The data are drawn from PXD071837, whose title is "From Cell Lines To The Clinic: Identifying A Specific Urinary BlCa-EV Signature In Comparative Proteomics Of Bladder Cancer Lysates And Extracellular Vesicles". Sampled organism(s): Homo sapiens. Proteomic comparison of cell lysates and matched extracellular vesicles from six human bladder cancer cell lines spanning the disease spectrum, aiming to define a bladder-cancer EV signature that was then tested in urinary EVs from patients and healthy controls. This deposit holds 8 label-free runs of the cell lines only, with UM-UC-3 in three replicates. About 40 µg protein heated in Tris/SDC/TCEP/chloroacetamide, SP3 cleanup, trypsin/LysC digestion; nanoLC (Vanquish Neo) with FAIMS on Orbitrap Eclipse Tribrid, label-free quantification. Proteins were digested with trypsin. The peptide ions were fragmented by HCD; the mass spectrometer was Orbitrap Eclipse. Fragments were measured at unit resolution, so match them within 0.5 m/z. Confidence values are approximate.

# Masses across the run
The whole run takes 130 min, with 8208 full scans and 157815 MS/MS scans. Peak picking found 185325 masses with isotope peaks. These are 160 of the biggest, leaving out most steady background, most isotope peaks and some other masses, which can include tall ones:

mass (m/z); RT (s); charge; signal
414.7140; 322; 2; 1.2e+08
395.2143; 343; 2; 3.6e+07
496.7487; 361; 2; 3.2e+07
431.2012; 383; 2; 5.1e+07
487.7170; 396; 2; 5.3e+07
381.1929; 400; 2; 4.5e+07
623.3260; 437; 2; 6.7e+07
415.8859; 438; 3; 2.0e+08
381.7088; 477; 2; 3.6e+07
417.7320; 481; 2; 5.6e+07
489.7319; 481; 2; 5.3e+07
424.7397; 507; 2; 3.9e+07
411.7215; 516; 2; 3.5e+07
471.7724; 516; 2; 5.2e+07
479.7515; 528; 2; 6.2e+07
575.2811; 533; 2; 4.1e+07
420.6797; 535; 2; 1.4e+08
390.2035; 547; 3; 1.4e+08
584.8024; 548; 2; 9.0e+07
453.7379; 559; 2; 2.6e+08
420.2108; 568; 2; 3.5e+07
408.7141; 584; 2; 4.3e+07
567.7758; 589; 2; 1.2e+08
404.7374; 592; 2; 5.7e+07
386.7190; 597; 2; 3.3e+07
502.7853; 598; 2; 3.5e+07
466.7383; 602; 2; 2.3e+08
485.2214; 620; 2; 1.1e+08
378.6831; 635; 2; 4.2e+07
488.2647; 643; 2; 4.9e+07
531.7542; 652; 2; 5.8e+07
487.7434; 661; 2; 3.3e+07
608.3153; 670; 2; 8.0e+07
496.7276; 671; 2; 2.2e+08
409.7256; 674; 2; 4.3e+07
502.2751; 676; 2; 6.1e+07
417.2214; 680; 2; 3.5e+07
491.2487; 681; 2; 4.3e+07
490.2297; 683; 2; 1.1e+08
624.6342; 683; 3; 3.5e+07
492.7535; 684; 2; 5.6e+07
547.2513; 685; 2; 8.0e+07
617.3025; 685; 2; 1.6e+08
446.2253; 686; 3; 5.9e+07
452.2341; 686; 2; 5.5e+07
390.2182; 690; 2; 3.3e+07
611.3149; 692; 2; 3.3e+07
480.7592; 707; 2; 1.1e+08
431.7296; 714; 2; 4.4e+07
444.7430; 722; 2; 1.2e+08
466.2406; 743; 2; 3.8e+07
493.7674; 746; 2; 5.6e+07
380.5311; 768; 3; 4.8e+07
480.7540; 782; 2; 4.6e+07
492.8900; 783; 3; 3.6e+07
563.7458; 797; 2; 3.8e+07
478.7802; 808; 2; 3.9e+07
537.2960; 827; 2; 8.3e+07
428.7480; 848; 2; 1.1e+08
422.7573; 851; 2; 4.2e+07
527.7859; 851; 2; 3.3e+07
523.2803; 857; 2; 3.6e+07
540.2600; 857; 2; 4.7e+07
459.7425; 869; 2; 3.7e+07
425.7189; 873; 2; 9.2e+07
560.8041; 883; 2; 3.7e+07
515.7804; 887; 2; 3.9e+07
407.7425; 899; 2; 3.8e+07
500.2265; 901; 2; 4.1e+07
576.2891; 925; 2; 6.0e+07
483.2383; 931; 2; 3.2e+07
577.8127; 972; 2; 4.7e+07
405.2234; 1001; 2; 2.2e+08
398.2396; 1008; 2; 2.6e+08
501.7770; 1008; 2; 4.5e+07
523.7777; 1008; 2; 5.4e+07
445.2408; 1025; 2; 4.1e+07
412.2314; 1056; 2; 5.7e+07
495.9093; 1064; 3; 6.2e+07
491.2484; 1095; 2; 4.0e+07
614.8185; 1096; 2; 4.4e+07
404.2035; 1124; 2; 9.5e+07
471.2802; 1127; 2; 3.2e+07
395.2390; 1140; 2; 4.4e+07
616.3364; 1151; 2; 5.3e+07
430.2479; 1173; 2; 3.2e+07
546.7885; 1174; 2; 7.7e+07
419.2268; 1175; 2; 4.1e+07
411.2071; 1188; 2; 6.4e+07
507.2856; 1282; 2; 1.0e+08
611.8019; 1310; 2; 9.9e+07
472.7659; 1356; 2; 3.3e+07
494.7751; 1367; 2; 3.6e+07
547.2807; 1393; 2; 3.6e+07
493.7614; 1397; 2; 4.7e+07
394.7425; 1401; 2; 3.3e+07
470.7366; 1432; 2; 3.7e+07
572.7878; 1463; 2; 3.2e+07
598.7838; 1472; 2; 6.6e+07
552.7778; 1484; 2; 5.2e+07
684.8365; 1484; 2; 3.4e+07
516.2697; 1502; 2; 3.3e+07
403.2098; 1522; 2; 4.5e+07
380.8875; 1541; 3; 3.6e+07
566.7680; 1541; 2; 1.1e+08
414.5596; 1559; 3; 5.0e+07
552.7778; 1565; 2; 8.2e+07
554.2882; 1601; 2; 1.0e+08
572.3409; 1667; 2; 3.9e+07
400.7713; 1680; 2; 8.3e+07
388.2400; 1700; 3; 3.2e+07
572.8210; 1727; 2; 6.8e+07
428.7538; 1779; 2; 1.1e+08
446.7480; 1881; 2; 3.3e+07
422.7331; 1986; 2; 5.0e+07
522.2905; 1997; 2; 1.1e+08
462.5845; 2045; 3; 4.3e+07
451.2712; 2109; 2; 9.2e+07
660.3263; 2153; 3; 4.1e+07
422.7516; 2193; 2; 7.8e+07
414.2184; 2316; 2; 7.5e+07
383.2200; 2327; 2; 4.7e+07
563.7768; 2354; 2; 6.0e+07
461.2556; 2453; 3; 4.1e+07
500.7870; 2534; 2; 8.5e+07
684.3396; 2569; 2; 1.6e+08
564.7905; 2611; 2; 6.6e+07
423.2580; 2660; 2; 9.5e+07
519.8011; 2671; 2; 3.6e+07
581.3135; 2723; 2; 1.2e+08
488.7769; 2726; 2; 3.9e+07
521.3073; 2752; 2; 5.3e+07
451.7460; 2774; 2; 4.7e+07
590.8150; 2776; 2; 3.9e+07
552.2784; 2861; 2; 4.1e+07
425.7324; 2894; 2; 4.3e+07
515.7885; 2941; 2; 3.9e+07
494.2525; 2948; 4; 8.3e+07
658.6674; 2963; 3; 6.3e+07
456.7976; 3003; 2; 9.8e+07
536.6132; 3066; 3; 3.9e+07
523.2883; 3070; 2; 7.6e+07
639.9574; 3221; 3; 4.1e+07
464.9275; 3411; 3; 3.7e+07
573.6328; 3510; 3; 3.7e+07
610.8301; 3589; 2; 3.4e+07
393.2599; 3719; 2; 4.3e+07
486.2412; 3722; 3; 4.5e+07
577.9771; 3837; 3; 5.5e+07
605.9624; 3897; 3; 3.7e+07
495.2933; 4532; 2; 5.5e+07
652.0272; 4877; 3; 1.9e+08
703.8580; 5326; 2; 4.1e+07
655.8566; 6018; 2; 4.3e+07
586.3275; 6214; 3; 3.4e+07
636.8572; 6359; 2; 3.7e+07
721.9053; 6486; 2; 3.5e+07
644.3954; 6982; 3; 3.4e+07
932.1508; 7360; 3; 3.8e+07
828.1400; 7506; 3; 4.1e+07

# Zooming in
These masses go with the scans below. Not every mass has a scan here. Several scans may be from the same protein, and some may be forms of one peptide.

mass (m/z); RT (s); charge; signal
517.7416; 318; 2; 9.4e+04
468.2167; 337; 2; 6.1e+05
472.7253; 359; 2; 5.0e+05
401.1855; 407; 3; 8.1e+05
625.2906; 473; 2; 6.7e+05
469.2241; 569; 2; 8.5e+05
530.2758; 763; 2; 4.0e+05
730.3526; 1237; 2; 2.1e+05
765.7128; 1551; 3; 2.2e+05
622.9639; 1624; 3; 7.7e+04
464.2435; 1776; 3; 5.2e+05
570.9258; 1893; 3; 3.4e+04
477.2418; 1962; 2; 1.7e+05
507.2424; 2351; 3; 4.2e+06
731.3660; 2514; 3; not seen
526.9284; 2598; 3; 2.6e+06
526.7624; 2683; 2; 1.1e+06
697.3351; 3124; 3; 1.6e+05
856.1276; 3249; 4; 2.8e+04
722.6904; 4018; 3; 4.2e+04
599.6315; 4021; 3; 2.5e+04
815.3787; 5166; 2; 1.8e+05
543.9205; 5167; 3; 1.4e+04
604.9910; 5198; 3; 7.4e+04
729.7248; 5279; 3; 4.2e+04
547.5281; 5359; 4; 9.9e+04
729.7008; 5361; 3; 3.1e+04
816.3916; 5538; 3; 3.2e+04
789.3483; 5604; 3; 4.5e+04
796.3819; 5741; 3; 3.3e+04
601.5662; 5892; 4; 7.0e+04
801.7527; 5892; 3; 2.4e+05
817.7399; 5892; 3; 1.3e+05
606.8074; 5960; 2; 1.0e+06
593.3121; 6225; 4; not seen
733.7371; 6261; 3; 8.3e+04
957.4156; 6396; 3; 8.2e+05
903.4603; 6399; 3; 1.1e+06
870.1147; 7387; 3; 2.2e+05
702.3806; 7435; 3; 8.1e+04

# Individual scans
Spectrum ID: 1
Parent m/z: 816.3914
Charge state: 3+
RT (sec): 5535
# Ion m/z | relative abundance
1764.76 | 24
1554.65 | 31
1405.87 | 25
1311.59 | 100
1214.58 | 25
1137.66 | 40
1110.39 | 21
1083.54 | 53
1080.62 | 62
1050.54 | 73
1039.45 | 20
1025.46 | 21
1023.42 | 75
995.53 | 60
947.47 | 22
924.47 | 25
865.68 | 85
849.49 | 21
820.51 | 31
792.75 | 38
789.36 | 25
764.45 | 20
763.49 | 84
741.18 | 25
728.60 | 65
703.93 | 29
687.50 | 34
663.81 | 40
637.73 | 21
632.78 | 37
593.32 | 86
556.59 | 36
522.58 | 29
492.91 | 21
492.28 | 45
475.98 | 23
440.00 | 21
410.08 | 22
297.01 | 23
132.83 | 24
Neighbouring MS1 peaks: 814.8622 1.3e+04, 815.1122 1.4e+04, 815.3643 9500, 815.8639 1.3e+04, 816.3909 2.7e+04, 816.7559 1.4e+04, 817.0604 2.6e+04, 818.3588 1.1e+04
Best match: GR(me)GFAGVC(cam)GFGGPYGETVATGPYR - less likely
From: Constitutive coactivator of PPAR-gamma-like protein 1 (FAM120A, Q9NZB2), if the peptide is right
Fragment matches: y5²⁺ = 297.01, b8²⁺ = 410.08, y4 = 492.28, y5 = 593.32, y14-H2O²⁺ = 703.93, y7 = 763.49, y7 13C = 764.45, b16²⁺ = 792.75, b10 = 1023.42, y10 = 1050.54, b11 = 1080.62, y22²⁺ = 1110.39

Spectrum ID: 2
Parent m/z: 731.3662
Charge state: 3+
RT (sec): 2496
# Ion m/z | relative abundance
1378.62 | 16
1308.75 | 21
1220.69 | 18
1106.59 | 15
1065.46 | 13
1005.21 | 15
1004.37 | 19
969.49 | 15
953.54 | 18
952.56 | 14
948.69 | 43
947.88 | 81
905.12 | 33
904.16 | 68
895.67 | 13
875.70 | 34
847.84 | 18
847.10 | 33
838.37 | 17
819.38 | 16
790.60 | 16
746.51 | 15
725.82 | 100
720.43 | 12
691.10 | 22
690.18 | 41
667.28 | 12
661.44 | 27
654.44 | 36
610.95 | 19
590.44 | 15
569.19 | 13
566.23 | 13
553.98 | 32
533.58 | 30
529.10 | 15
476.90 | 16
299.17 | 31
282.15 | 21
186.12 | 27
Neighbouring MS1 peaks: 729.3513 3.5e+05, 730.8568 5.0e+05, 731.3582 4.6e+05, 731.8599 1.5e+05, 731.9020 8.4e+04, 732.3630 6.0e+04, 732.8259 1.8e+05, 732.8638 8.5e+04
Best match: QGLSGGGGSLASGGPGPGHASLSQR - almost certain
From: Transient receptor potential cation channel subfamily M member 4 (TRPM4, Q8TD43)
Fragment matches: b2 = 186.12, b3-NH3 = 282.15, b3 = 299.17, y9²⁺ = 476.90, y11²⁺ = 553.98, y5 = 590.44, y13²⁺ = 610.95, y14²⁺ = 654.44, y6 = 661.44, y15²⁺ = 690.18, y16²⁺ = 746.51, y19²⁺ = 847.10, y20²⁺ = 875.70, y21²⁺ = 904.16, y22²⁺ = 947.88, y9 = 952.56, y23²⁺ = 1004.37, y11 = 1106.59, y13 = 1220.69, y15 = 1378.62

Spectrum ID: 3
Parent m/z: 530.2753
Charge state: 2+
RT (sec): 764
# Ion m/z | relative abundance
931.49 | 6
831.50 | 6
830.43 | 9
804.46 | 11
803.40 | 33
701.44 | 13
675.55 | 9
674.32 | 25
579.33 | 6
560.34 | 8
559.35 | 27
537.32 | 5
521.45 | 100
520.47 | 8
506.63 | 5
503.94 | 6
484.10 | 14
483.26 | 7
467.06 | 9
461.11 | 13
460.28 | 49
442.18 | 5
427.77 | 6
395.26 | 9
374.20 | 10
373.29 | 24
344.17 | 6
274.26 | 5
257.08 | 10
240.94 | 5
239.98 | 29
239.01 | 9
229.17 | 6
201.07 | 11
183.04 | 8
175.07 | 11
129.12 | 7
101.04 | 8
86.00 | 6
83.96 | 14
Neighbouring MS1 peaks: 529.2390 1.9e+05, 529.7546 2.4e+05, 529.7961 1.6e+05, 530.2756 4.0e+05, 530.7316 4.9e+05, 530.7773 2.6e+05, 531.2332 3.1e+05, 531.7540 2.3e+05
Best match: QQEDVSVVR - almost certain
From: Bridge-like lipid transfer protein family member 2 (BLTP2, Q14667)
Fragment matches: a1 = 101.04, y1 = 175.07, a2 = 229.17, b2-H2O = 239.01, b2-NH3 = 239.98, b2 = 257.08, y2 = 274.26, y3 = 373.29, y4-H2O = 442.18, y4 = 460.28, y4 13C = 461.11, b4-H2O = 483.26, b4-NH3 = 484.10, prec-H2O²⁺ = 521.45, y5 = 559.35, y5 13C = 560.34, y6 = 674.32, y7 = 803.40, y7 13C = 804.46, y8 = 931.49

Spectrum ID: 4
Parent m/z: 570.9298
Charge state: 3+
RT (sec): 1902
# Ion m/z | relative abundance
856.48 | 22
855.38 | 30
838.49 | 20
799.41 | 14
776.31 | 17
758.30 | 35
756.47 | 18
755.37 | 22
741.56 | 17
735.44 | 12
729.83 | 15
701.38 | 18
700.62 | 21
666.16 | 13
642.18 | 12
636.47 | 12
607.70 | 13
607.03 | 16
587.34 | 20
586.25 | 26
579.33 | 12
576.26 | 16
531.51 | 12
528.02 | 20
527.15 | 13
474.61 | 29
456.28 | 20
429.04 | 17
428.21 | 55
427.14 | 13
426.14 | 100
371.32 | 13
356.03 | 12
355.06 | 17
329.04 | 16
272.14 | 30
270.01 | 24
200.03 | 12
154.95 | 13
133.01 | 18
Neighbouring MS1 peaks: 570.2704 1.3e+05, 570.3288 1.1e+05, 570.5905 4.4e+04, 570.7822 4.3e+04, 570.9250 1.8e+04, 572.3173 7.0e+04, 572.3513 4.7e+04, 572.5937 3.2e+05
Best match: TPEQALDTPGDC(cam)PPGR - almost certain
From: Endosomal/lysosomal proton channel TMEM175 (TMEM175, Q9BSA9)
Fragment matches: y3 = 329.04, y4 = 426.14, y4 13C = 427.14, y8²⁺ = 428.21, b4 = 456.28, b5 = 527.15, y5 = 586.25, b7 = 755.37, y7 = 758.30, y8 = 855.38

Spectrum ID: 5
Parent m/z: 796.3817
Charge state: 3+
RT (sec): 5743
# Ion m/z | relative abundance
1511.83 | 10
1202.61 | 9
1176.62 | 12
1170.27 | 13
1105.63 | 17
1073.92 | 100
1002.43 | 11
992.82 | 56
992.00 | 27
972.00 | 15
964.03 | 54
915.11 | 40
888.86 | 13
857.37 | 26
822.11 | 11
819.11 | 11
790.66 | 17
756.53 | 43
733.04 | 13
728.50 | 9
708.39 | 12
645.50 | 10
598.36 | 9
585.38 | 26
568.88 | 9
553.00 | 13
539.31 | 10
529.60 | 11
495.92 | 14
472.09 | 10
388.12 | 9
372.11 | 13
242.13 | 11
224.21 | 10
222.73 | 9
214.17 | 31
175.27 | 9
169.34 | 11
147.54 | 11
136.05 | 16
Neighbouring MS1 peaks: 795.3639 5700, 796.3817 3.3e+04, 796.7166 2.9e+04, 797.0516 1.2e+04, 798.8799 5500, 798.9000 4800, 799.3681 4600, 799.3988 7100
Best match: QLYGPDAMPTHAC(cam)C(cam)LSPSLIR - almost certain
From: Transmembrane protein 39B (TMEM39B, Q9GZU3)
Fragment matches: Imm-Y = 136.05, y1 = 175.27, a2 = 214.17, b2-H2O = 224.21, b2 = 242.13, b3-NH3 = 388.12, y5 = 585.38, y13²⁺ = 756.53, prec-H2O³⁺ = 790.66, y14²⁺ = 822.11, y15²⁺ = 857.37, y16²⁺ = 915.11, y18²⁺ = 992.00, y19²⁺ = 1073.92, y9 = 1105.63, y10 = 1176.62, y13 = 1511.83

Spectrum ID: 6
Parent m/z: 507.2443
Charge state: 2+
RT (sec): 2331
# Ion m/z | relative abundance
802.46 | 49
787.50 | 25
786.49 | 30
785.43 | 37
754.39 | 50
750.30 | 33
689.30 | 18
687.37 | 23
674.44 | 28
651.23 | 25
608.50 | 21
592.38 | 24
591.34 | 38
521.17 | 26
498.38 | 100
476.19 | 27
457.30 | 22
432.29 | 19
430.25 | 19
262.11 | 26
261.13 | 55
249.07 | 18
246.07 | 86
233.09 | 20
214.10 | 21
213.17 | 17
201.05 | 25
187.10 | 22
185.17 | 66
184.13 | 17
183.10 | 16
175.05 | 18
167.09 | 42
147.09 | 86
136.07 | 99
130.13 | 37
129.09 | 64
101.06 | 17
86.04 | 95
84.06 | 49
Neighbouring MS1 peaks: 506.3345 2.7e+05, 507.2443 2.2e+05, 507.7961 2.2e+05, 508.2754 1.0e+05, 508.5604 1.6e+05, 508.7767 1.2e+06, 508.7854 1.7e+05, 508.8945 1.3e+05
Best match: QMYDMVVK - almost certain
From: Inner nuclear membrane protein Man1 (LEMD3, Q9Y2U8)
Fragment matches: a1 = 101.06, y1-H2O = 129.09, Imm-Y = 136.07, y1 = 147.09, y2 = 246.07, y4 = 476.19, prec-H2O²⁺ = 498.38, b4-NH3 = 521.17, y5 = 591.34, b5-H2O = 651.23, b6-H2O = 750.30, y6 = 754.39

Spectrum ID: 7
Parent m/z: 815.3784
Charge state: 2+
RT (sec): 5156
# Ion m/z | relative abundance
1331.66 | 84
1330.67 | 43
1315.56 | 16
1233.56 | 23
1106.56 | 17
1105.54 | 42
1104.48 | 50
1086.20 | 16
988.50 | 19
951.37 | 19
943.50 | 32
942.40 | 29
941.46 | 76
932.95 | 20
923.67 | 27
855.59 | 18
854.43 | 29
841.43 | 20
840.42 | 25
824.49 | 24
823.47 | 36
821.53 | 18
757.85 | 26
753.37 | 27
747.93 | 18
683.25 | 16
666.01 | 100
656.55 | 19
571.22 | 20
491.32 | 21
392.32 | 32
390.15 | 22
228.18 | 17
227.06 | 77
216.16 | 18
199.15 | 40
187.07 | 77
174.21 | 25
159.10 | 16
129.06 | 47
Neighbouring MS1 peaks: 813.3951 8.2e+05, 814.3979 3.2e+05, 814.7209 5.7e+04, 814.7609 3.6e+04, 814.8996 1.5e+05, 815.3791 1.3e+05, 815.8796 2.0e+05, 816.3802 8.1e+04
Best match: DALPEYSTFDVNMK - almost certain
From: Large ribosomal subunit protein bL19m (MRPL19, P49406)
Fragment matches: y1-H2O = 129.06, a2 = 159.10, b2 = 187.07, y3 = 392.32, y4 = 491.32, y11²⁺ = 666.01, y6 = 753.37, y13²⁺ = 757.85, y7 = 854.43, y7 13C = 855.59, y8 = 941.46, y8 13C = 942.40, y9 = 1104.48, y9 13C = 1105.54, y10 = 1233.56, y11 = 1330.67

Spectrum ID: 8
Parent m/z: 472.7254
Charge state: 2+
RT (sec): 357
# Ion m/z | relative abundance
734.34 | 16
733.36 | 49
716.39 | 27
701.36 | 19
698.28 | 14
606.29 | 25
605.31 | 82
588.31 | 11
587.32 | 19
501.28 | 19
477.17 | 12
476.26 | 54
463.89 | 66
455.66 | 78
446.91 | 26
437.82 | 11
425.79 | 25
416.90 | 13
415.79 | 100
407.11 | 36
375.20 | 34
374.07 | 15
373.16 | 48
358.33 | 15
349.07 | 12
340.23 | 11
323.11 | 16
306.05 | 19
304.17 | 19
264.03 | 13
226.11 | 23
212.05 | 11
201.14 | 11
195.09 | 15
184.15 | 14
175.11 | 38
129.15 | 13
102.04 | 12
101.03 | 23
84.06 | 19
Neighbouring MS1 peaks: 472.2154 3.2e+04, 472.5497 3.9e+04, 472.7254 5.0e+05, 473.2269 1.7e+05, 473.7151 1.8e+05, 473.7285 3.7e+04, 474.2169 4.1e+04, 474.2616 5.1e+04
Best match: NPQETAER - almost certain
From: Probable arginine--tRNA ligase, mitochondrial (RARS2, Q5T160)
Fragment matches: y1 = 175.11, a2 = 184.15, b2-NH3 = 195.09, b2 = 212.05, y2 = 304.17, b3-NH3 = 323.11, b3 = 340.23, y3 = 375.20, y7²⁺ = 415.79, prec-H2O²⁺ = 463.89, y4 = 476.26, y4 13C = 477.17, y5-H2O = 587.32, y5 = 605.31, y5 13C = 606.29, y6 = 733.36, y6 13C = 734.34

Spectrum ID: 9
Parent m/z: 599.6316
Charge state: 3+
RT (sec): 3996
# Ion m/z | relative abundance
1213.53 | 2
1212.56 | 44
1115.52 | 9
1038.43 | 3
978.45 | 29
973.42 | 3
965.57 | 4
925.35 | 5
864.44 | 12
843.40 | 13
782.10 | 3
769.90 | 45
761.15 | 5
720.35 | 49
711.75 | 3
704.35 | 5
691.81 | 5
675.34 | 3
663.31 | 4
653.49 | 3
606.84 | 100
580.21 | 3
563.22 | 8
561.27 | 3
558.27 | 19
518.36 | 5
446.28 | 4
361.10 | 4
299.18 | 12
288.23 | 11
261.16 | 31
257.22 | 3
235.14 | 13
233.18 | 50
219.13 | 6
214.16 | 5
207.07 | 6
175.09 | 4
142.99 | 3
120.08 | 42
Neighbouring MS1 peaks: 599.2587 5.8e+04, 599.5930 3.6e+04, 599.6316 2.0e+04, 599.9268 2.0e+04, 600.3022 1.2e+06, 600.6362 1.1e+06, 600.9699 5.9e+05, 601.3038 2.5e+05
Best match: YAC(cam)PDLVTRPGYWAK - more likely than not; alternatively GSMVLPPC(cam)SFGKQFGGK - less likely
The fragments do not clearly separate these candidates.
From: E3 ubiquitin-protein ligase NEURL1B (NEURL1B, A8MQ27), if the peptide is right
Fragment matches (top candidate): a2 = 207.07, b2 = 235.14, b11-H2O²⁺ = 606.84, y11²⁺ = 653.49, y6-NH3 = 704.35, b6 = 720.35, y8 = 978.45, b11-H2O = 1212.56

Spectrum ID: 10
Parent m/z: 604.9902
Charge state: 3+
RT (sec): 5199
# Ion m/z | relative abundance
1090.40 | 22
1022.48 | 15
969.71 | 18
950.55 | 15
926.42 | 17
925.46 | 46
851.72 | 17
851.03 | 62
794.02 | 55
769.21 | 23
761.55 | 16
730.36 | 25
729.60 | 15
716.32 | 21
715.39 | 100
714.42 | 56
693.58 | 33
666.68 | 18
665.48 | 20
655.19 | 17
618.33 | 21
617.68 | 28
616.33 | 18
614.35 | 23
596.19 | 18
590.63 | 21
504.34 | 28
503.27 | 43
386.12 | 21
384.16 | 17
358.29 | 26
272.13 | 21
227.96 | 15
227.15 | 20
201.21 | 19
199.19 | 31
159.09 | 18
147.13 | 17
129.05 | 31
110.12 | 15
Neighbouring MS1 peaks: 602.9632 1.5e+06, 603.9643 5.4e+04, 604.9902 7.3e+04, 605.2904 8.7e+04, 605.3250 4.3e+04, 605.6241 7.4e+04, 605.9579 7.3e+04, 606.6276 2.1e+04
Best match: SALLPPGGPPPPDLPGSKD isolated at M+1 - almost certain
From: Transient receptor potential cation channel subfamily M member 4 (TRPM4, Q8TD43)
Fragment matches: b2 = 159.09, b3 = 272.13, y5 = 503.27, y6 = 616.33, y13²⁺ = 617.68, b7-H2O = 618.33, b14²⁺ = 655.19, b8 = 693.58, y15²⁺ = 714.42, y9 = 925.46, y9 13C = 926.42, y10 = 1022.48

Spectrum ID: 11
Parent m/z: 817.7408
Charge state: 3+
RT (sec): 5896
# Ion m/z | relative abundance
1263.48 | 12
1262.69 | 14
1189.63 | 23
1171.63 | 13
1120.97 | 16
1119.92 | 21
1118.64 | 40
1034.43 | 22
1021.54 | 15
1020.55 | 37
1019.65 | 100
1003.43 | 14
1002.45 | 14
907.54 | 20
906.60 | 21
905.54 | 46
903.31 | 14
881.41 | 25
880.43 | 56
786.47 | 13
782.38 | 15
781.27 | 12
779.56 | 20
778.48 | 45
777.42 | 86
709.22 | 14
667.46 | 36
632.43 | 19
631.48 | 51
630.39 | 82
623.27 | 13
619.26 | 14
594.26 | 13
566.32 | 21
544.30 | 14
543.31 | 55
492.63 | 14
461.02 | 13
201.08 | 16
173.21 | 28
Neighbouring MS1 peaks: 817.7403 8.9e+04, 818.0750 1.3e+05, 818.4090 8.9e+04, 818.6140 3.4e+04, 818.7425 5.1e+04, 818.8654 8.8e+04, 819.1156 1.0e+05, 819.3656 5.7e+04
Best match: AANC(cam)NLHVPGPMAVNQFSPSLAR - almost certain
From: Transcription cofactor vestigial-like protein 1 (VGLL1, Q99990)
Fragment matches: y5 = 543.31, y5 13C = 544.30, b11²⁺ = 566.32, b12-NH3²⁺ or b12-H2O²⁺ = 623.27, y6 = 630.39, b13²⁺ = 667.46, y13²⁺ = 709.22, y7 = 777.42, y7 13C = 778.48, b7 = 781.27, y15²⁺ = 786.47, b8 = 880.43, b8 13C = 881.41, y8 = 905.54, y8 13C = 906.60, y9-NH3 = 1002.45, y9 = 1019.65, y9 13C = 1020.55, b10 = 1034.43, y10 = 1118.64, y11-H2O = 1171.63, y11 = 1189.63, b12 = 1262.69

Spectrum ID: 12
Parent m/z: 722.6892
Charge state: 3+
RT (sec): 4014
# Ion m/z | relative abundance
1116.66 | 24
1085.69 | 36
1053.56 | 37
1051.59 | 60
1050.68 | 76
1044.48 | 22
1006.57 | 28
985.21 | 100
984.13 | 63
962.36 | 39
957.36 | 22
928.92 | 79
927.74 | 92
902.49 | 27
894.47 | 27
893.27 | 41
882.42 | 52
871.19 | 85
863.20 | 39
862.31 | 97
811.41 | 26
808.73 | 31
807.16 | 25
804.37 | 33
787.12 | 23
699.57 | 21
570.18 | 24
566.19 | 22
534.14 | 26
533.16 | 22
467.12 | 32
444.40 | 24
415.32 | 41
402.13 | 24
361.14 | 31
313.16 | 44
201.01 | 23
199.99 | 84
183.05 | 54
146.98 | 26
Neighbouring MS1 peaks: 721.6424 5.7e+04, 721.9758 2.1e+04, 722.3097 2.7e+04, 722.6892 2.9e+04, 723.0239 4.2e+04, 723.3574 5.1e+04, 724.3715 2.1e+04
Best match: AQLLQC(cam)QHHPAWYGDTLK - almost certain
From: Bridge-like lipid transfer protein family member 2 (BLTP2, Q14667)
Fragment matches: y1 = 146.98, b2 = 199.99, b3 = 313.16, y3 = 361.14, y5 = 533.16, y13²⁺ = 807.16, y14²⁺ = 871.19, y7 = 882.42, y15²⁺ = 927.74, y16²⁺ = 984.13, y9 = 1050.68, y9 13C = 1051.59, b9 = 1116.66

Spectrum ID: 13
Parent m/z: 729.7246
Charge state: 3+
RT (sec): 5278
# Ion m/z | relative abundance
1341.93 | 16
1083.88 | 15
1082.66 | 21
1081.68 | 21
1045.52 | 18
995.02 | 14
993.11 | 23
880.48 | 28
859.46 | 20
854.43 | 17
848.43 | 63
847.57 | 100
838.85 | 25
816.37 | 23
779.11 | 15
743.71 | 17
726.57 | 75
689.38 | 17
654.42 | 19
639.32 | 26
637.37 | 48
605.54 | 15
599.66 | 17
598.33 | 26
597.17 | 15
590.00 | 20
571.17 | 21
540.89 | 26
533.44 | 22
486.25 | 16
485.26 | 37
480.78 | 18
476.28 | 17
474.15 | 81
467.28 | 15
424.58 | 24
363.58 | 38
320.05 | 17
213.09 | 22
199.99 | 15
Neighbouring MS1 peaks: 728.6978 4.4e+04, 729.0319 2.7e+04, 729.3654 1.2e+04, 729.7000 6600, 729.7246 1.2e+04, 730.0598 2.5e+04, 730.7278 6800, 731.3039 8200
Best match: RISQIQQLNQMPLYPTEK - almost certain
From: RNA helicase aquarius (AQR, O60306)
Fragment matches: b6²⁺ = 363.58, y7²⁺ = 424.58, b4-H2O = 467.28, y4 = 474.15, b4 = 485.26, b4 13C = 486.25, b5 = 598.33, b10²⁺ = 605.54, y5 = 637.37, b6 = 726.57, y7 = 847.57, y7 13C = 848.43, b7 = 854.43, b9 = 1081.68

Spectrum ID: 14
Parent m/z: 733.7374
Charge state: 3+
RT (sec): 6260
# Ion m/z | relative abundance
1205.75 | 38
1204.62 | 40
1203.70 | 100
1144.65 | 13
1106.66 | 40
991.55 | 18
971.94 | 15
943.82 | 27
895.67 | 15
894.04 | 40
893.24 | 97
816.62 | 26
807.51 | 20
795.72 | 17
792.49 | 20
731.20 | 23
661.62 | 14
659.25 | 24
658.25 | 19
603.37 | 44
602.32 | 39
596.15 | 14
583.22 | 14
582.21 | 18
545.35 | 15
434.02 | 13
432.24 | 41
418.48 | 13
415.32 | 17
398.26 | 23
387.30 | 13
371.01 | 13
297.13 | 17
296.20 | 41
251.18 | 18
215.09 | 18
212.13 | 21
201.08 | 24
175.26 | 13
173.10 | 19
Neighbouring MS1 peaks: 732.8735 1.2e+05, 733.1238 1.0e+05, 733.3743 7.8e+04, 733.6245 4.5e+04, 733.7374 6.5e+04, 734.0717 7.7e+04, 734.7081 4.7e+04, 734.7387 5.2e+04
Best match: VTLTPGGLEQPPTLHILPC(cam)R - almost certain
From: Inositol 1,4,5-trisphosphate receptor-interacting protein-like 2 (ITPRIPL2, Q3MIP1)
Fragment matches: a2 = 173.10, y1 = 175.26, b2 = 201.08, b3-H2O = 296.20, a4 = 387.30, y6²⁺ or b4-NH3 = 398.26, b4 = 415.32, y3 = 432.24, y4 = 545.35, b12²⁺ = 596.15, y10²⁺ = 602.32, y12²⁺ = 731.20, y16²⁺ = 893.24, y17²⁺ = 943.82, y9 = 1106.66, y10 = 1203.70, y10 13C = 1204.62

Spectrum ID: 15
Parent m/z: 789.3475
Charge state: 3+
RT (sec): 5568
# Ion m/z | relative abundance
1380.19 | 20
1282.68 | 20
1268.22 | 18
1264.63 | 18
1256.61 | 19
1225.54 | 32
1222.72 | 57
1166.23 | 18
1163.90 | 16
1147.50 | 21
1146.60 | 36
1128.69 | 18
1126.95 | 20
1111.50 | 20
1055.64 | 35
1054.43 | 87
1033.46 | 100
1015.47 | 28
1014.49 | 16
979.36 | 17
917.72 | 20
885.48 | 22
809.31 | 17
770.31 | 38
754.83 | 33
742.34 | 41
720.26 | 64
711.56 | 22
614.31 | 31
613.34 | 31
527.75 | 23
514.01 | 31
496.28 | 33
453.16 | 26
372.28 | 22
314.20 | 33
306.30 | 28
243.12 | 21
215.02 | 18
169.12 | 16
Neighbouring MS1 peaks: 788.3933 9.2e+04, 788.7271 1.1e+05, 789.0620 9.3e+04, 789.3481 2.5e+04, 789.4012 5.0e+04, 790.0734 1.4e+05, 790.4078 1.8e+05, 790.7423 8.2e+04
Best match: ELAAEVEVQDGPNEDGEMFMR - almost certain
From: Cytochrome c1, heme protein, mitochondrial (CYC1, P08574)
Fragment matches: b2 = 243.12, y2 = 306.30, b3 = 314.20, y3 = 453.16, b5-H2O = 496.28, b6 or y10²⁺ = 613.34, b7 = 742.34, y6 = 770.31, y7 = 885.48, y8 = 1014.49, y9-NH3 = 1111.50, y10 = 1225.54, y11 = 1282.68

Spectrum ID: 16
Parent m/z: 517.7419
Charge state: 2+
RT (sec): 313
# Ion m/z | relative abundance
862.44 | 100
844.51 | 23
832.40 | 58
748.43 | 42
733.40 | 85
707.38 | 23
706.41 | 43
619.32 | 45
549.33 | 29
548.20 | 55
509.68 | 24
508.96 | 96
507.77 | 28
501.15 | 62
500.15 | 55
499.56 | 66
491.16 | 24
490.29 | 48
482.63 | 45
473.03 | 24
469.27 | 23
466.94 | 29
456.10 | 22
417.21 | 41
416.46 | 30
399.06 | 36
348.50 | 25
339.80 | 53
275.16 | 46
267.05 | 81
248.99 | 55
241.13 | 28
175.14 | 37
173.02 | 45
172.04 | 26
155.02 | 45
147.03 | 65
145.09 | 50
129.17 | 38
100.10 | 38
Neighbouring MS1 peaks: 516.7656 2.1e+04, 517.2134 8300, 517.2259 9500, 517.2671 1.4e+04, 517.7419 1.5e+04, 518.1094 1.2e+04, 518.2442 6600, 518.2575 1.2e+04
Best match: ATEGQGSEQK - almost certain
From: Antithrombin-III (SERPINC1, P41361, Bos taurus), a common contaminant
Fragment matches: a2 = 145.09, y1 = 147.03, b2-H2O = 155.02, b2 = 173.02, y2 = 275.16, b5-H2O = 469.27, prec-H2O²⁺ = 508.96, prec-NH3²⁺ = 509.68, y5 = 548.20, y7 = 733.40, y8 = 862.44

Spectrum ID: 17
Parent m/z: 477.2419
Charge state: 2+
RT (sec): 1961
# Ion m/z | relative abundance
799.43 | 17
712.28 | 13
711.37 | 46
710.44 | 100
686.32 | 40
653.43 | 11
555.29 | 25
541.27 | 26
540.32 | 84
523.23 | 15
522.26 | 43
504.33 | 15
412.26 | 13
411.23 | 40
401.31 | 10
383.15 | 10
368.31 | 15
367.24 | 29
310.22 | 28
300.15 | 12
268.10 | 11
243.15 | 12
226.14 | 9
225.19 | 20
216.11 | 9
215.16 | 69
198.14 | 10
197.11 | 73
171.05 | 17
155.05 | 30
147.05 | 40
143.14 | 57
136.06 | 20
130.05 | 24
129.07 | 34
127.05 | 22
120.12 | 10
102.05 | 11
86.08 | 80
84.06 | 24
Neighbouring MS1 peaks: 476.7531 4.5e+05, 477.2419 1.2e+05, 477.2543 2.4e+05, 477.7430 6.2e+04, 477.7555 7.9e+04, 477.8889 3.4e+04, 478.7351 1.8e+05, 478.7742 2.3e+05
Best match: GPLMSSSFK - almost certain
From: Ras GTPase-activating protein 4 (RASA4, O43374) (or a close relative)
Fragment matches: Imm-L/I = 86.08, Imm-F = 120.12, a2 = 127.05, y1-H2O = 129.07, y1 = 147.05, b2 = 155.05, b3 = 268.10, y5 = 555.29, y6 = 686.32, y7 = 799.43

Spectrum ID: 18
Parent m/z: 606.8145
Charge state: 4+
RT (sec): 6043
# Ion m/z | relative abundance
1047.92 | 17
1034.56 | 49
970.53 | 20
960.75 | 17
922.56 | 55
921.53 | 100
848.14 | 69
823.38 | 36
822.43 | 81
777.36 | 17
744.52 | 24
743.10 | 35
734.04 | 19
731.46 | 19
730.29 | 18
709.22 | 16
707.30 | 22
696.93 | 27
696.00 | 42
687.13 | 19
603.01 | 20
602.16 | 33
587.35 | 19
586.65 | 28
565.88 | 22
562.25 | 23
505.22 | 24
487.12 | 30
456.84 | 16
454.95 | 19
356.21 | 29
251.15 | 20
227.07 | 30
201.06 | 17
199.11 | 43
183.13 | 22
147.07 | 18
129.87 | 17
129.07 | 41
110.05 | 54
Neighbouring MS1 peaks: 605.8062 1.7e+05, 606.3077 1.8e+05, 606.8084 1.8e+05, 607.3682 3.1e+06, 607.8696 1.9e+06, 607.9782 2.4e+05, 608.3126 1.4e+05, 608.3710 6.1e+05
Best match: PEEMDKPLISLHLVDSDSSLAK - almost certain
From: Metalloreductase STEAP3 (STEAP3, Q658P3)
Fragment matches: Imm-H = 110.05, y1-H2O = 129.07, y1 = 147.07, a2 = 199.11, y2-NH3 = 201.06, b2 = 227.07, b3 = 356.21, b4 = 487.12, y5 = 505.22, y16³⁺ = 565.88, y11²⁺ = 586.65, b5 = 602.16, b12²⁺ = 696.00, y7 = 707.30, b6 = 730.29, y14²⁺ = 743.10, y8 = 822.43, y8 13C = 823.38, y16²⁺ = 848.14, y9 = 921.53, y9 13C = 922.56, b17²⁺ or y18-H2O²⁺ = 960.75, y10 = 1034.56, b19²⁺ = 1047.92

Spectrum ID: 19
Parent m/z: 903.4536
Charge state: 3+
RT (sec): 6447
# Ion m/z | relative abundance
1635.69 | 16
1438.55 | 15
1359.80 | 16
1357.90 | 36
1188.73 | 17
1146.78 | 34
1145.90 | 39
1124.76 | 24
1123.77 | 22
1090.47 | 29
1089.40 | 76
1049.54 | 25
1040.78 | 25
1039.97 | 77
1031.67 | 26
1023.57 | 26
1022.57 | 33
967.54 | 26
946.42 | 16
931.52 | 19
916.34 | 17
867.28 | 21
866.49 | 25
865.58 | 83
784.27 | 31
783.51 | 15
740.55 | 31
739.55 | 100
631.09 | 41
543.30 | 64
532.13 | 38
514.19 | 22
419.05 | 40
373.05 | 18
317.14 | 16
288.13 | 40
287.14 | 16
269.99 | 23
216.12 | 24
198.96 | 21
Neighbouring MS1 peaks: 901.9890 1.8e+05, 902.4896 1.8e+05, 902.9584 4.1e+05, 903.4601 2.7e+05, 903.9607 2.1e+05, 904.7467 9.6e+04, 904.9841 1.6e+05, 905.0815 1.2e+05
Best match: N(deam)TAMLVC(cam)STPQFPHGVIDPVPEVAK - highly likely
From: Sphingosine-1-phosphate lyase 1 (SGPL1, O95470)
Fragment matches: b2-H2O = 198.96, b3-H2O = 269.99, b3 = 288.13, y3 = 317.14, b4 = 419.05, b5-H2O = 514.19, b5 = 532.13, y5 = 543.30, y12²⁺ = 631.09, y7 = 739.55, y7 13C = 740.55, b14-H2O²⁺ = 784.27, y16²⁺ = 865.58, y17²⁺ = 916.34, y9 = 967.54, y19²⁺ = 1039.97, y10-NH3 = 1049.54, y20²⁺ = 1089.40, y11 = 1123.77, y21²⁺ = 1145.90, y13 = 1357.90

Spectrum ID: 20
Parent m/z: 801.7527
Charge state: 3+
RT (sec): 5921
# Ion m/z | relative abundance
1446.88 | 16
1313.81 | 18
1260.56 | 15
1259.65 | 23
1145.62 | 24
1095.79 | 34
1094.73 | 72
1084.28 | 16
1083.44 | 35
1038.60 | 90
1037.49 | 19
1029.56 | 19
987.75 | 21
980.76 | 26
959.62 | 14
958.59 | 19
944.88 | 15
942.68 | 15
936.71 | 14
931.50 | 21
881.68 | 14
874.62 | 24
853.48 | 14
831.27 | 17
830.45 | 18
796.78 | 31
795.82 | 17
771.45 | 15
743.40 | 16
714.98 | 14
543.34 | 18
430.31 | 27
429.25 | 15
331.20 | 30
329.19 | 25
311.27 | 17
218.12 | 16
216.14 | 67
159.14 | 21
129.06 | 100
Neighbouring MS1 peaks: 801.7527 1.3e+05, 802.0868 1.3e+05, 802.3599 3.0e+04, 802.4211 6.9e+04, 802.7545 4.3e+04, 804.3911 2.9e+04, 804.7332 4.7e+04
Best match: SKLDAEVSKWDDSGNDIIVLAK - almost certain
From: Catenin alpha-1 (CTNNA1, P35221)
Fragment matches: y1-H2O = 129.06, Imm-W = 159.14, b2 = 216.14, y2 = 218.12, b3-H2O = 311.27, b3 = 329.19, y3 = 331.20, y4 = 430.31, y5 = 543.34, b7 = 743.40, y7 = 771.45, prec-H2O³⁺ = 795.82, b8 = 830.45, b16²⁺ = 874.62, y9 = 942.68, y17²⁺ = 944.88, b9 = 958.59, b9 13C = 959.62, y18²⁺ = 980.76, b18²⁺ = 987.75, y10 = 1029.56, b19²⁺ = 1037.49, y20²⁺ = 1094.73, y12 or b11 = 1259.65

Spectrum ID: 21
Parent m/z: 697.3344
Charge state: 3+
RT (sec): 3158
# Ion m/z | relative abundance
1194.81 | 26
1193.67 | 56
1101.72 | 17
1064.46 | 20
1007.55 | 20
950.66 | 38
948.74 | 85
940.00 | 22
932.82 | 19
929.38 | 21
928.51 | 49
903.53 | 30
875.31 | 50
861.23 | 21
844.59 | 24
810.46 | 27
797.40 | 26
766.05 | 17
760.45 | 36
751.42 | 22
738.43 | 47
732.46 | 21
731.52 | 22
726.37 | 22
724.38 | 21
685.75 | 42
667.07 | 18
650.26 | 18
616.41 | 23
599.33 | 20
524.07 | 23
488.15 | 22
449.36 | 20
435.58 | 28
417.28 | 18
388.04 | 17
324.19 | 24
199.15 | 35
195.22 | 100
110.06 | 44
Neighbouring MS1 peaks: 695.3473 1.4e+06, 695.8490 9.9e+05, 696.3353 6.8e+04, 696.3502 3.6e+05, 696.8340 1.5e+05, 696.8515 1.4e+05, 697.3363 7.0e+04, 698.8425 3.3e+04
Best match: GHFGVVYHGEYIDQAQNR - almost certain
From: Macrophage-stimulating protein receptor (MST1R, Q04912)
Fragment matches: Imm-H = 110.06, b2 = 195.22, b3-H2O = 324.19, y3 = 417.28, b8²⁺ = 449.36, y5-NH3 = 599.33, y5 = 616.41, y6 = 731.52, b7 = 760.45, y7 = 844.59, y15²⁺ = 875.31, y16²⁺ = 948.74, y8 = 1007.55, y10 = 1193.67, y10 13C = 1194.81

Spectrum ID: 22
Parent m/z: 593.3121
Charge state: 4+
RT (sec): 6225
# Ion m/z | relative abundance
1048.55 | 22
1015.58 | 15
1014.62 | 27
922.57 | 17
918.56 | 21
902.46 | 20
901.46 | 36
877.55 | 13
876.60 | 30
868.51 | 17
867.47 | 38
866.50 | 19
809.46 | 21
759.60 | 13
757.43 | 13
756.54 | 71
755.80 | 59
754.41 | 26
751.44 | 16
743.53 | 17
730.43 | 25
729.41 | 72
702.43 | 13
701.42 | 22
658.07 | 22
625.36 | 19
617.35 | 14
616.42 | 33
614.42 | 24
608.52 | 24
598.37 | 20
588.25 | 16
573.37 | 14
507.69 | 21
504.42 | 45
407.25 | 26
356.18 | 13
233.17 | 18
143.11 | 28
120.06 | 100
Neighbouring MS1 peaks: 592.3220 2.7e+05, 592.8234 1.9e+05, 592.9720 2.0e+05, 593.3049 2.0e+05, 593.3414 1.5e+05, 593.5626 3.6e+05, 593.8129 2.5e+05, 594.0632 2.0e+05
Best match: QMLMDAGLPVVHC(cam)PSHIIPVR - highly likely
From: 5-aminolevulinate synthase, non-specific, mitochondrial (ALAS1, P13196)
Fragment matches: b3-NH3 = 356.18, b4 or y13³⁺ = 504.42, y10²⁺ = 608.52, y11²⁺ = 658.07, b7-H2O = 729.41, b7-H2O 13C = 730.43, y13²⁺ = 755.80, y16-H2O²⁺ = 867.47, y16²⁺ = 876.60, y8 = 918.56

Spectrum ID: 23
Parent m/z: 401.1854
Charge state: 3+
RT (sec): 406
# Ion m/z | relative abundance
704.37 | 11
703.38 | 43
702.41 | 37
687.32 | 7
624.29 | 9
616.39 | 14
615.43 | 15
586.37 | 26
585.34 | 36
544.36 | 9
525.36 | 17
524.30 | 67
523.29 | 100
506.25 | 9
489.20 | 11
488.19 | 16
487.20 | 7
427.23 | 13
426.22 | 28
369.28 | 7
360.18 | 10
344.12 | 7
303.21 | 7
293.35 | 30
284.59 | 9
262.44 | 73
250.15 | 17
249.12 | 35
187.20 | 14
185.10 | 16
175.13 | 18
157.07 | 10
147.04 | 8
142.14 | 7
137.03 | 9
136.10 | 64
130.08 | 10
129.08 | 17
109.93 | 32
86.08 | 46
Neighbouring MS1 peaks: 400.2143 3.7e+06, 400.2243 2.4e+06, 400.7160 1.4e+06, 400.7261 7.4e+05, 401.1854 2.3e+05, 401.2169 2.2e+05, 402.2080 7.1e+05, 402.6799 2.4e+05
Best match: SSSSSSSSSRSR - highly likely
From: Apoptotic chromatin condensation inducer in the nucleus (ACIN1, Q9UKV3) (or a close relative)
Fragment matches: a2 = 147.04, b2-H2O or y1-H2O = 157.07, y1 or b2 = 175.13, b6²⁺ or y2 = 262.44, y4-H2O = 487.20, b6 = 523.29

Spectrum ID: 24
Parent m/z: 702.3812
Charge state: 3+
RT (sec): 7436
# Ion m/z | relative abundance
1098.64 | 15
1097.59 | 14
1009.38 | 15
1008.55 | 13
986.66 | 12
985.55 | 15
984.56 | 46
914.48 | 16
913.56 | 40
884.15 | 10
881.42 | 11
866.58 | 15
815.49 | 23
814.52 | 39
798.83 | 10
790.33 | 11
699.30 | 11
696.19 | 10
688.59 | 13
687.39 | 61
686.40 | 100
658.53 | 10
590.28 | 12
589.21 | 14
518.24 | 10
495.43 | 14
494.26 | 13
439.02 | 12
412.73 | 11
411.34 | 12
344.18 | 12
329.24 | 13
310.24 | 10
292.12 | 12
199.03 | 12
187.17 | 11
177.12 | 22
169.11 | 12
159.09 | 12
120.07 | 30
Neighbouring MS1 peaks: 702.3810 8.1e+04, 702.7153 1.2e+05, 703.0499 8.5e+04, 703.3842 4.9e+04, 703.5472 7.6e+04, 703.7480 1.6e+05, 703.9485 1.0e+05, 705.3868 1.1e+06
Best match: GFSFMEPVLIAVQPLFGPR - almost certain
From: Macrophage-stimulating protein receptor (MST1R, Q04912)
Fragment matches: Imm-F = 120.07, a2 = 177.12, b2-H2O = 187.17, b3 = 292.12, y3 = 329.24, y5 = 589.21, y6 = 686.40, b6 = 699.30, y7 = 814.52, y8 = 913.56, y8 13C = 914.48, y9 = 984.56, y9 13C = 985.55, b9 = 1008.55, y10 = 1097.59

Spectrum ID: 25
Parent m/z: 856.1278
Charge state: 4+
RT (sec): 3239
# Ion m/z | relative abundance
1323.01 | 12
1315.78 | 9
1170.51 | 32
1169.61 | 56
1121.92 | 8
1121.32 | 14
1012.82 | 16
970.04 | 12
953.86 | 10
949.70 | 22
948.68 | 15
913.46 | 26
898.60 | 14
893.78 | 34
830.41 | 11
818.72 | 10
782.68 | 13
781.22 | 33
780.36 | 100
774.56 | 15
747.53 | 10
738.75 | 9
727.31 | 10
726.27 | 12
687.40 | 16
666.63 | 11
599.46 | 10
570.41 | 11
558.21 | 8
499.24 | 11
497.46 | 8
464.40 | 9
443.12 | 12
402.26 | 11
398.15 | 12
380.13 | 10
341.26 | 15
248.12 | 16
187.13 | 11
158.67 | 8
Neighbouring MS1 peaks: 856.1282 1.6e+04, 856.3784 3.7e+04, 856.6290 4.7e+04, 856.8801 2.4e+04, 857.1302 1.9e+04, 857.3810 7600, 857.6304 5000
Best match: SVQSLATGPAGDPGC(cam)QTC(cam)AAC(cam)GPGPHGPPGDTDTK - highly likely
From: Macrophage-stimulating protein receptor (MST1R, Q04912)
Fragment matches: b2 = 187.13, y2 = 248.12, b4 = 402.26, y4 = 464.40, b7 = 687.40, y23³⁺ = 780.36, y24³⁺ = 818.72, y8 = 830.41, y27³⁺ = 893.78, y19²⁺ = 948.68, y30³⁺ = 970.04, y20²⁺ = 1012.82, y22²⁺ = 1121.32, y23²⁺ = 1169.61

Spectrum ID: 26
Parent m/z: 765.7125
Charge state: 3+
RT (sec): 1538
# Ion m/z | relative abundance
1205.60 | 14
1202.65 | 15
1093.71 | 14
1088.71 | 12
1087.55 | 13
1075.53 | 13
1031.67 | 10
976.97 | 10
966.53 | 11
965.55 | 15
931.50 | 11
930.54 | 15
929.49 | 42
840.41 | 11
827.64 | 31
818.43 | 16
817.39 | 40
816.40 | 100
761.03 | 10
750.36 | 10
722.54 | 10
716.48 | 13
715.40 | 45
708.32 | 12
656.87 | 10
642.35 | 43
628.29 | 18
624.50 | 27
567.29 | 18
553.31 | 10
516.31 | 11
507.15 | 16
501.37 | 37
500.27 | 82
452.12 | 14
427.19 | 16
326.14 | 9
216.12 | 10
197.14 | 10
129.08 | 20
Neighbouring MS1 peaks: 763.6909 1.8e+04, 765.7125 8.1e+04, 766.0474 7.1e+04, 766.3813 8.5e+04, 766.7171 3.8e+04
Best match: SKPVETPPEQN(deam)GTLTSQPNNR - almost certain
From: Synaptosomal-associated protein 29 (SNAP29, O95721)
Fragment matches: b2 = 216.12, y4 = 500.27, y4 13C = 501.37, b12-H2O²⁺ = 624.50, y5 = 628.29, b6 = 642.35, y12-H2O²⁺ = 656.87, y6 = 715.40, y6 13C = 716.48, y7 = 816.40, y7 13C = 817.39, y15²⁺ = 827.64, y8 = 929.49, y8 13C = 930.54, b9 = 965.55, b9 13C = 966.53, y19-H2O²⁺ = 1031.67, b10-H2O = 1075.53, y10 = 1087.55, b10 = 1093.71, y11 = 1202.65

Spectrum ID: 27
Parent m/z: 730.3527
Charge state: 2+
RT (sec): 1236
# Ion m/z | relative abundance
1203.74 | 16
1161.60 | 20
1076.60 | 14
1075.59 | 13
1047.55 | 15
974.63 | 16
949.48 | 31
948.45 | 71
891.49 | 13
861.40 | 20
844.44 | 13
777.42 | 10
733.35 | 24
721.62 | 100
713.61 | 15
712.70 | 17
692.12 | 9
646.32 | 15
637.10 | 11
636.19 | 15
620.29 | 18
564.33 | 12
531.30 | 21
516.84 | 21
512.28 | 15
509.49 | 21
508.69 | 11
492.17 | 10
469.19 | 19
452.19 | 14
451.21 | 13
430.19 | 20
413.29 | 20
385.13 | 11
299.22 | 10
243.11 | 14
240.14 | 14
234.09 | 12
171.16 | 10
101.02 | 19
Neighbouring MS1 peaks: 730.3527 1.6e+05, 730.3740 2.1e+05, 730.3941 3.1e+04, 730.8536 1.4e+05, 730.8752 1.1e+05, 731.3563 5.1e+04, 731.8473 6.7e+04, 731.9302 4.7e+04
Best match: AVQNVGNMDTPASR - almost certain
From: Ras GTPase-activating protein 4 (RASA4, O43374) (or a close relative)
Fragment matches: b2 = 171.16, b3 = 299.22, b4 = 413.29, y4 = 430.19, b5 = 512.28, y5 = 531.30, y6 = 646.32, prec-H2O²⁺ = 721.62, y7 = 777.42, y8 = 891.49, y9 = 948.45, y9 13C = 949.48, y10 = 1047.55, y11 = 1161.60

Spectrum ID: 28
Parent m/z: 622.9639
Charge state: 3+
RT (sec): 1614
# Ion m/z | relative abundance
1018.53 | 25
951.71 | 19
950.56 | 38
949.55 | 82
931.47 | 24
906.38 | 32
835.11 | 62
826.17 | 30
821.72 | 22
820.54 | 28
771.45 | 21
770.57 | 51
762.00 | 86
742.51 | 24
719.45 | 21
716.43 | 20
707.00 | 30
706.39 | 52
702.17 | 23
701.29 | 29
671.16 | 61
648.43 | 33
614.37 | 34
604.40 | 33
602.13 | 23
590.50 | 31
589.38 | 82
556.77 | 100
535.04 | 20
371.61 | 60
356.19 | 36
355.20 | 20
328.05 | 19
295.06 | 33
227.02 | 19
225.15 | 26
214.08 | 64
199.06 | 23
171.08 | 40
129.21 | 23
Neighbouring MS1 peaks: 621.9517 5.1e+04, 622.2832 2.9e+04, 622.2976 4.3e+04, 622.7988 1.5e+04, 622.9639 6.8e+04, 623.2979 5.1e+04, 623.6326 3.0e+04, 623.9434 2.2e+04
Best match: TPEQALDTPGDC(cam)PPGRR - highly likely
From: Endosomal/lysosomal proton channel TMEM175 (TMEM175, Q9BSA9)
Fragment matches: a2 = 171.08, b2 = 199.06, b3 = 328.05, y10³⁺ or y6²⁺ = 371.61, y10²⁺ = 556.77, y16³⁺ = 589.38, y11²⁺ = 614.37, y12²⁺ = 671.16, y13²⁺ = 706.39, y6 = 742.51, y14²⁺ = 770.57, y15-H2O²⁺ = 826.17, y15²⁺ = 835.11

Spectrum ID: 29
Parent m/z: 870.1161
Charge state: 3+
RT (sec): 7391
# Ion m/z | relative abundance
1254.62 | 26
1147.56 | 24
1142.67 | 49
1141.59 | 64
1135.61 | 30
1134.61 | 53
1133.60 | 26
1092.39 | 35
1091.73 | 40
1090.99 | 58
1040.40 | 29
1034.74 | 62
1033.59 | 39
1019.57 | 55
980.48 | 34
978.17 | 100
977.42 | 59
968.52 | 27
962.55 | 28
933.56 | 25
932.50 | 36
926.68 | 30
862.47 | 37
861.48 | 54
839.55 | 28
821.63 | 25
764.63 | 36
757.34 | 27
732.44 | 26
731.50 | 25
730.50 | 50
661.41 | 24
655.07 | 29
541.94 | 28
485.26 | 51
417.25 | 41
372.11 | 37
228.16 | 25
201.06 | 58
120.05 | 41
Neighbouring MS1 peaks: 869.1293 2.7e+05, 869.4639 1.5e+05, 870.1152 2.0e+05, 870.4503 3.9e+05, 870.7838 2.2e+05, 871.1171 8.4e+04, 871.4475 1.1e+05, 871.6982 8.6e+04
Best match: AEVQNLGGELVVSGVDSAMSLIQAAK plus a sodium ion in place of a proton (+21.982 Da), site not determined - about even
From: Catenin alpha-1 (CTNNA1, P35221), if the peptide is right
Fragment matches: b2 = 201.06, y4 = 417.25, y7 = 730.50, y7 13C = 731.50, y8 = 861.48, y8 13C = 862.47, y9 = 932.50, y9 13C = 933.56, y20-H2O²⁺ = 968.52, y20²⁺ = 977.42, y10 = 1019.57, b10 = 1033.59, b21²⁺ = 1040.40, y22²⁺ = 1090.99, y11 = 1134.61, y11 13C = 1135.61

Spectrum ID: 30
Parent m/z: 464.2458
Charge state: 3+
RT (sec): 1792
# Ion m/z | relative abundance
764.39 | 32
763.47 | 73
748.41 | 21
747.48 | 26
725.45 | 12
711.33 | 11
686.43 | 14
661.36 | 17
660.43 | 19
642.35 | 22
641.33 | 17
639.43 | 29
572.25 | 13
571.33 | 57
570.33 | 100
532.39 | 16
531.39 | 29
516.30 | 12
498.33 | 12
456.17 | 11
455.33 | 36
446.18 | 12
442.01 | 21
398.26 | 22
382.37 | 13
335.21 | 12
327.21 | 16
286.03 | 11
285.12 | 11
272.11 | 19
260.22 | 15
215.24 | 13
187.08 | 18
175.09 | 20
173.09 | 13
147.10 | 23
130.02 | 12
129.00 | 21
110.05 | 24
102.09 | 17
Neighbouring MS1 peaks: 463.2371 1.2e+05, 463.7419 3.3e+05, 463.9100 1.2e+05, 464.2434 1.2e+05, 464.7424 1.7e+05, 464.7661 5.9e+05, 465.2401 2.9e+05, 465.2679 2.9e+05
Best match: LTEFHPHSGPLR - almost certain
From: Macrophage-stimulating protein receptor (MST1R, Q04912)
Fragment matches: Imm-H = 110.05, y1 = 175.09, a2 = 187.08, b2 = 215.24, y7²⁺ = 382.37, y11²⁺ = 639.43, b6 = 725.45, y7 = 763.47, y7 13C = 764.39

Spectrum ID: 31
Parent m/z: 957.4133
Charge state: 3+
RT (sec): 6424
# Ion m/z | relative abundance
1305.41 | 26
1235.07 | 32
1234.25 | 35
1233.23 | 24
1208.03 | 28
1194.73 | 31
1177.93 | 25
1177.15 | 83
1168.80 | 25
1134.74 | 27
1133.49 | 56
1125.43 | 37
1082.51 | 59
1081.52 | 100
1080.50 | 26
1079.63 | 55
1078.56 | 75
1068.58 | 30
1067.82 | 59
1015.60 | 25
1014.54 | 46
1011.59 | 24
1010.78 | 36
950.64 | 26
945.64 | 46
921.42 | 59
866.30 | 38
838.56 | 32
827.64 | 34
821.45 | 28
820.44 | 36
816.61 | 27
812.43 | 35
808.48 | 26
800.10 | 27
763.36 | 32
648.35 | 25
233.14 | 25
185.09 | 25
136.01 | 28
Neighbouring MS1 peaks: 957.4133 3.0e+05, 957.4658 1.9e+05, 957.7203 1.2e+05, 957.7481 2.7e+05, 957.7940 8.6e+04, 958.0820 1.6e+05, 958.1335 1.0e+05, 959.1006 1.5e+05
Best match: EMEQSMNMLNSN(deam)HELPDVSEFMTR - less likely; alternatively EMEQSMNMLN(deam)SNHELPDVSEFMTR - less likely; alternatively GGSGGSYGRGSRGGSGGSYGGGGSGGGYGGGSGSR - less likely; alternatively EMEQSMN(deam)MLNSNHELPDVSEFMTR - less likely
From: Endoplasmic reticulum membrane protein complex subunit 7 (EMC7, Q9NPA0), if the peptide is right
Fragment matches (top candidate): a2 = 233.14, b11²⁺ = 648.35, y16²⁺ = 945.64, y17²⁺ = 1010.78, y18²⁺ = 1067.82, y9 = 1081.52, y9 13C = 1082.51, y19²⁺ = 1133.49, y20²⁺ = 1177.15, y10 = 1194.73, y22²⁺ = 1305.41

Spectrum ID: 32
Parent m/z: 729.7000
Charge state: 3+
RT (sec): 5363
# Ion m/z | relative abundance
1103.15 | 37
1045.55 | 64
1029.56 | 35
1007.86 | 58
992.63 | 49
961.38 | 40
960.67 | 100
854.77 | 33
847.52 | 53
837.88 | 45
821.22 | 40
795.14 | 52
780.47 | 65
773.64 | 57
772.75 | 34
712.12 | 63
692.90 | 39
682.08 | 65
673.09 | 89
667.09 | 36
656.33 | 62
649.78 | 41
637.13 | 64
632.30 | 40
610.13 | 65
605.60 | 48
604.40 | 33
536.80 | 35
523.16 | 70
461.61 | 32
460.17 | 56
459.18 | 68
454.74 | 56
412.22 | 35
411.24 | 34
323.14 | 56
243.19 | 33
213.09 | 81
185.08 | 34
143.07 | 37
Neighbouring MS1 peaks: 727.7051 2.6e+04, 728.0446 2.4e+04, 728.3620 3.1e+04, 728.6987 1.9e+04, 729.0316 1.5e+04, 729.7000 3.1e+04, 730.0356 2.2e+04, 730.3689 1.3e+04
Best match: GLPDMDSSILIHHN(deam)GGIPANK - highly likely
From: Macoilin (MACO1, Q8N5G2)
Fragment matches: a2 = 143.07, y2-H2O = 243.19, y4-H2O = 411.24, y10²⁺ = 523.16, y7 = 656.33, y13²⁺ = 692.90, b15²⁺ = 795.14, y16²⁺ = 837.88, y18²⁺ = 960.67, b10 = 1029.56, y10 = 1045.55

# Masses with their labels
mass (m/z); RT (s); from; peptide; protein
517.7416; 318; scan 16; ATEGQGSEQK; SERPINC1 of Bos taurus, a contaminant
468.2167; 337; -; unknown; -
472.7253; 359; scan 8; NPQETAER; RARS2
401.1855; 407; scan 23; SSSSSSSSSRSR; ACIN1 (or a close relative)
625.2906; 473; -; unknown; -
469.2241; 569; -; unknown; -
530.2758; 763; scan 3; QQEDVSVVR; BLTP2
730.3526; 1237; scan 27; AVQNVGNMDTPASR; RASA4 (or a close relative)
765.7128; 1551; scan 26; SKPVETPPEQN(deam)GTLTSQPNNR; SNAP29
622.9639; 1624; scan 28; TPEQALDTPGDC(cam)PPGRR; TMEM175
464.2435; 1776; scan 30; LTEFHPHSGPLR; MST1R
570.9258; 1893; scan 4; TPEQALDTPGDC(cam)PPGR; TMEM175
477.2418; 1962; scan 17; GPLMSSSFK; RASA4 (or a close relative)
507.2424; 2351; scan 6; QMYDMVVK; LEMD3
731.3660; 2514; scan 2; QGLSGGGGSLASGGPGPGHASLSQR; TRPM4
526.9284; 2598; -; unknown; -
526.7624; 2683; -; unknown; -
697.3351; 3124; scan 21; GHFGVVYHGEYIDQAQNR; MST1R
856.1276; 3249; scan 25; SVQSLATGPAGDPGC(cam)QTC(cam)AAC(cam)GPGPHGPPGDTDTK; MST1R
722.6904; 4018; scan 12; AQLLQC(cam)QHHPAWYGDTLK; BLTP2
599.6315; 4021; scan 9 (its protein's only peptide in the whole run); YAC(cam)PDLVTRPGYWAK (uncertain); NEURL1B, if the peptide is right (rests on one peptide)
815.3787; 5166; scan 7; DALPEYSTFDVNMK; MRPL19
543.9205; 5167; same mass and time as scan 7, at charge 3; DALPEYSTFDVNMK; MRPL19
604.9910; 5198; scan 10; SALLPPGGPPPPDLPGSKD isolated at M+1; TRPM4
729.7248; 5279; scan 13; RISQIQQLNQMPLYPTEK; AQR
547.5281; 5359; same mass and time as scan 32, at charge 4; GLPDMDSSILIHHN(deam)GGIPANK; MACO1
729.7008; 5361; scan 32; GLPDMDSSILIHHN(deam)GGIPANK; MACO1
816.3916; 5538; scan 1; GR(me)GFAGVC(cam)GFGGPYGETVATGPYR (only a guess); FAM120A, if the peptide is right
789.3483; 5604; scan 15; ELAAEVEVQDGPNEDGEMFMR; CYC1
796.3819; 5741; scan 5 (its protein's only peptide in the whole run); QLYGPDAMPTHAC(cam)C(cam)LSPSLIR; TMEM39B (rests on one peptide)
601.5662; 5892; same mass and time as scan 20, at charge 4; SKLDAEVSKWDDSGNDIIVLAK; CTNNA1
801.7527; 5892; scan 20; SKLDAEVSKWDDSGNDIIVLAK; CTNNA1
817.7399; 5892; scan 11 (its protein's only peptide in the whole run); AANC(cam)NLHVPGPMAVNQFSPSLAR; VGLL1 (rests on one peptide)
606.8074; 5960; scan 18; PEEMDKPLISLHLVDSDSSLAK; STEAP3
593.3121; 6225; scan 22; QMLMDAGLPVVHC(cam)PSHIIPVR; ALAS1
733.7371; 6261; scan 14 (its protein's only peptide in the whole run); VTLTPGGLEQPPTLHILPC(cam)R; ITPRIPL2 (rests on one peptide)
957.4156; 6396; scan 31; EMEQSMNMLNSN(deam)HELPDVSEFMTR (only a guess); EMC7, if the peptide is right
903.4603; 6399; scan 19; N(deam)TAMLVC(cam)STPQFPHGVIDPVPEVAK; SGPL1
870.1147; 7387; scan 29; AEVQNLGGELVVSGVDSAMSLIQAAK and a sodium ion in place of a proton (+21.982 Da), position not fixed by the fragments (only a guess); CTNNA1, if the peptide is right
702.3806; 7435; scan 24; GFSFMEPVLIAVQPLFGPR; MST1R

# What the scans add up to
- Scans 2 and 10: 2 peptides of Transient receptor potential cation channel subfamily M member 4 (TRPM4, Q8TD43). These scans cover residues 831-855 and 1196-1214 of its 1214 residues.
- Scans 3 and 12: 2 peptides of Bridge-like lipid transfer protein family member 2 (BLTP2, Q14667). These scans cover residues 1603-1620 and 1899-1907 of its 2235 residues.
- Scans 4 and 28: 2 peptides of Endosomal/lysosomal proton channel TMEM175 (TMEM175, Q9BSA9). These scans cover residues 6-22 of its 504 residues.
- Scans 17 and 27: 2 peptides of Ras GTPase-activating protein 4 (RASA4, O43374). These scans cover residues 506-519 and 582-590 of its 803 residues. Each could also come from a close relative.
- Scans 21, 24, 25 and 30: 4 peptides of Macrophage-stimulating protein receptor (MST1R, Q04912). These scans cover residues 87-121, 571-582, 678-696 and 1091-1108 of its 1400 residues.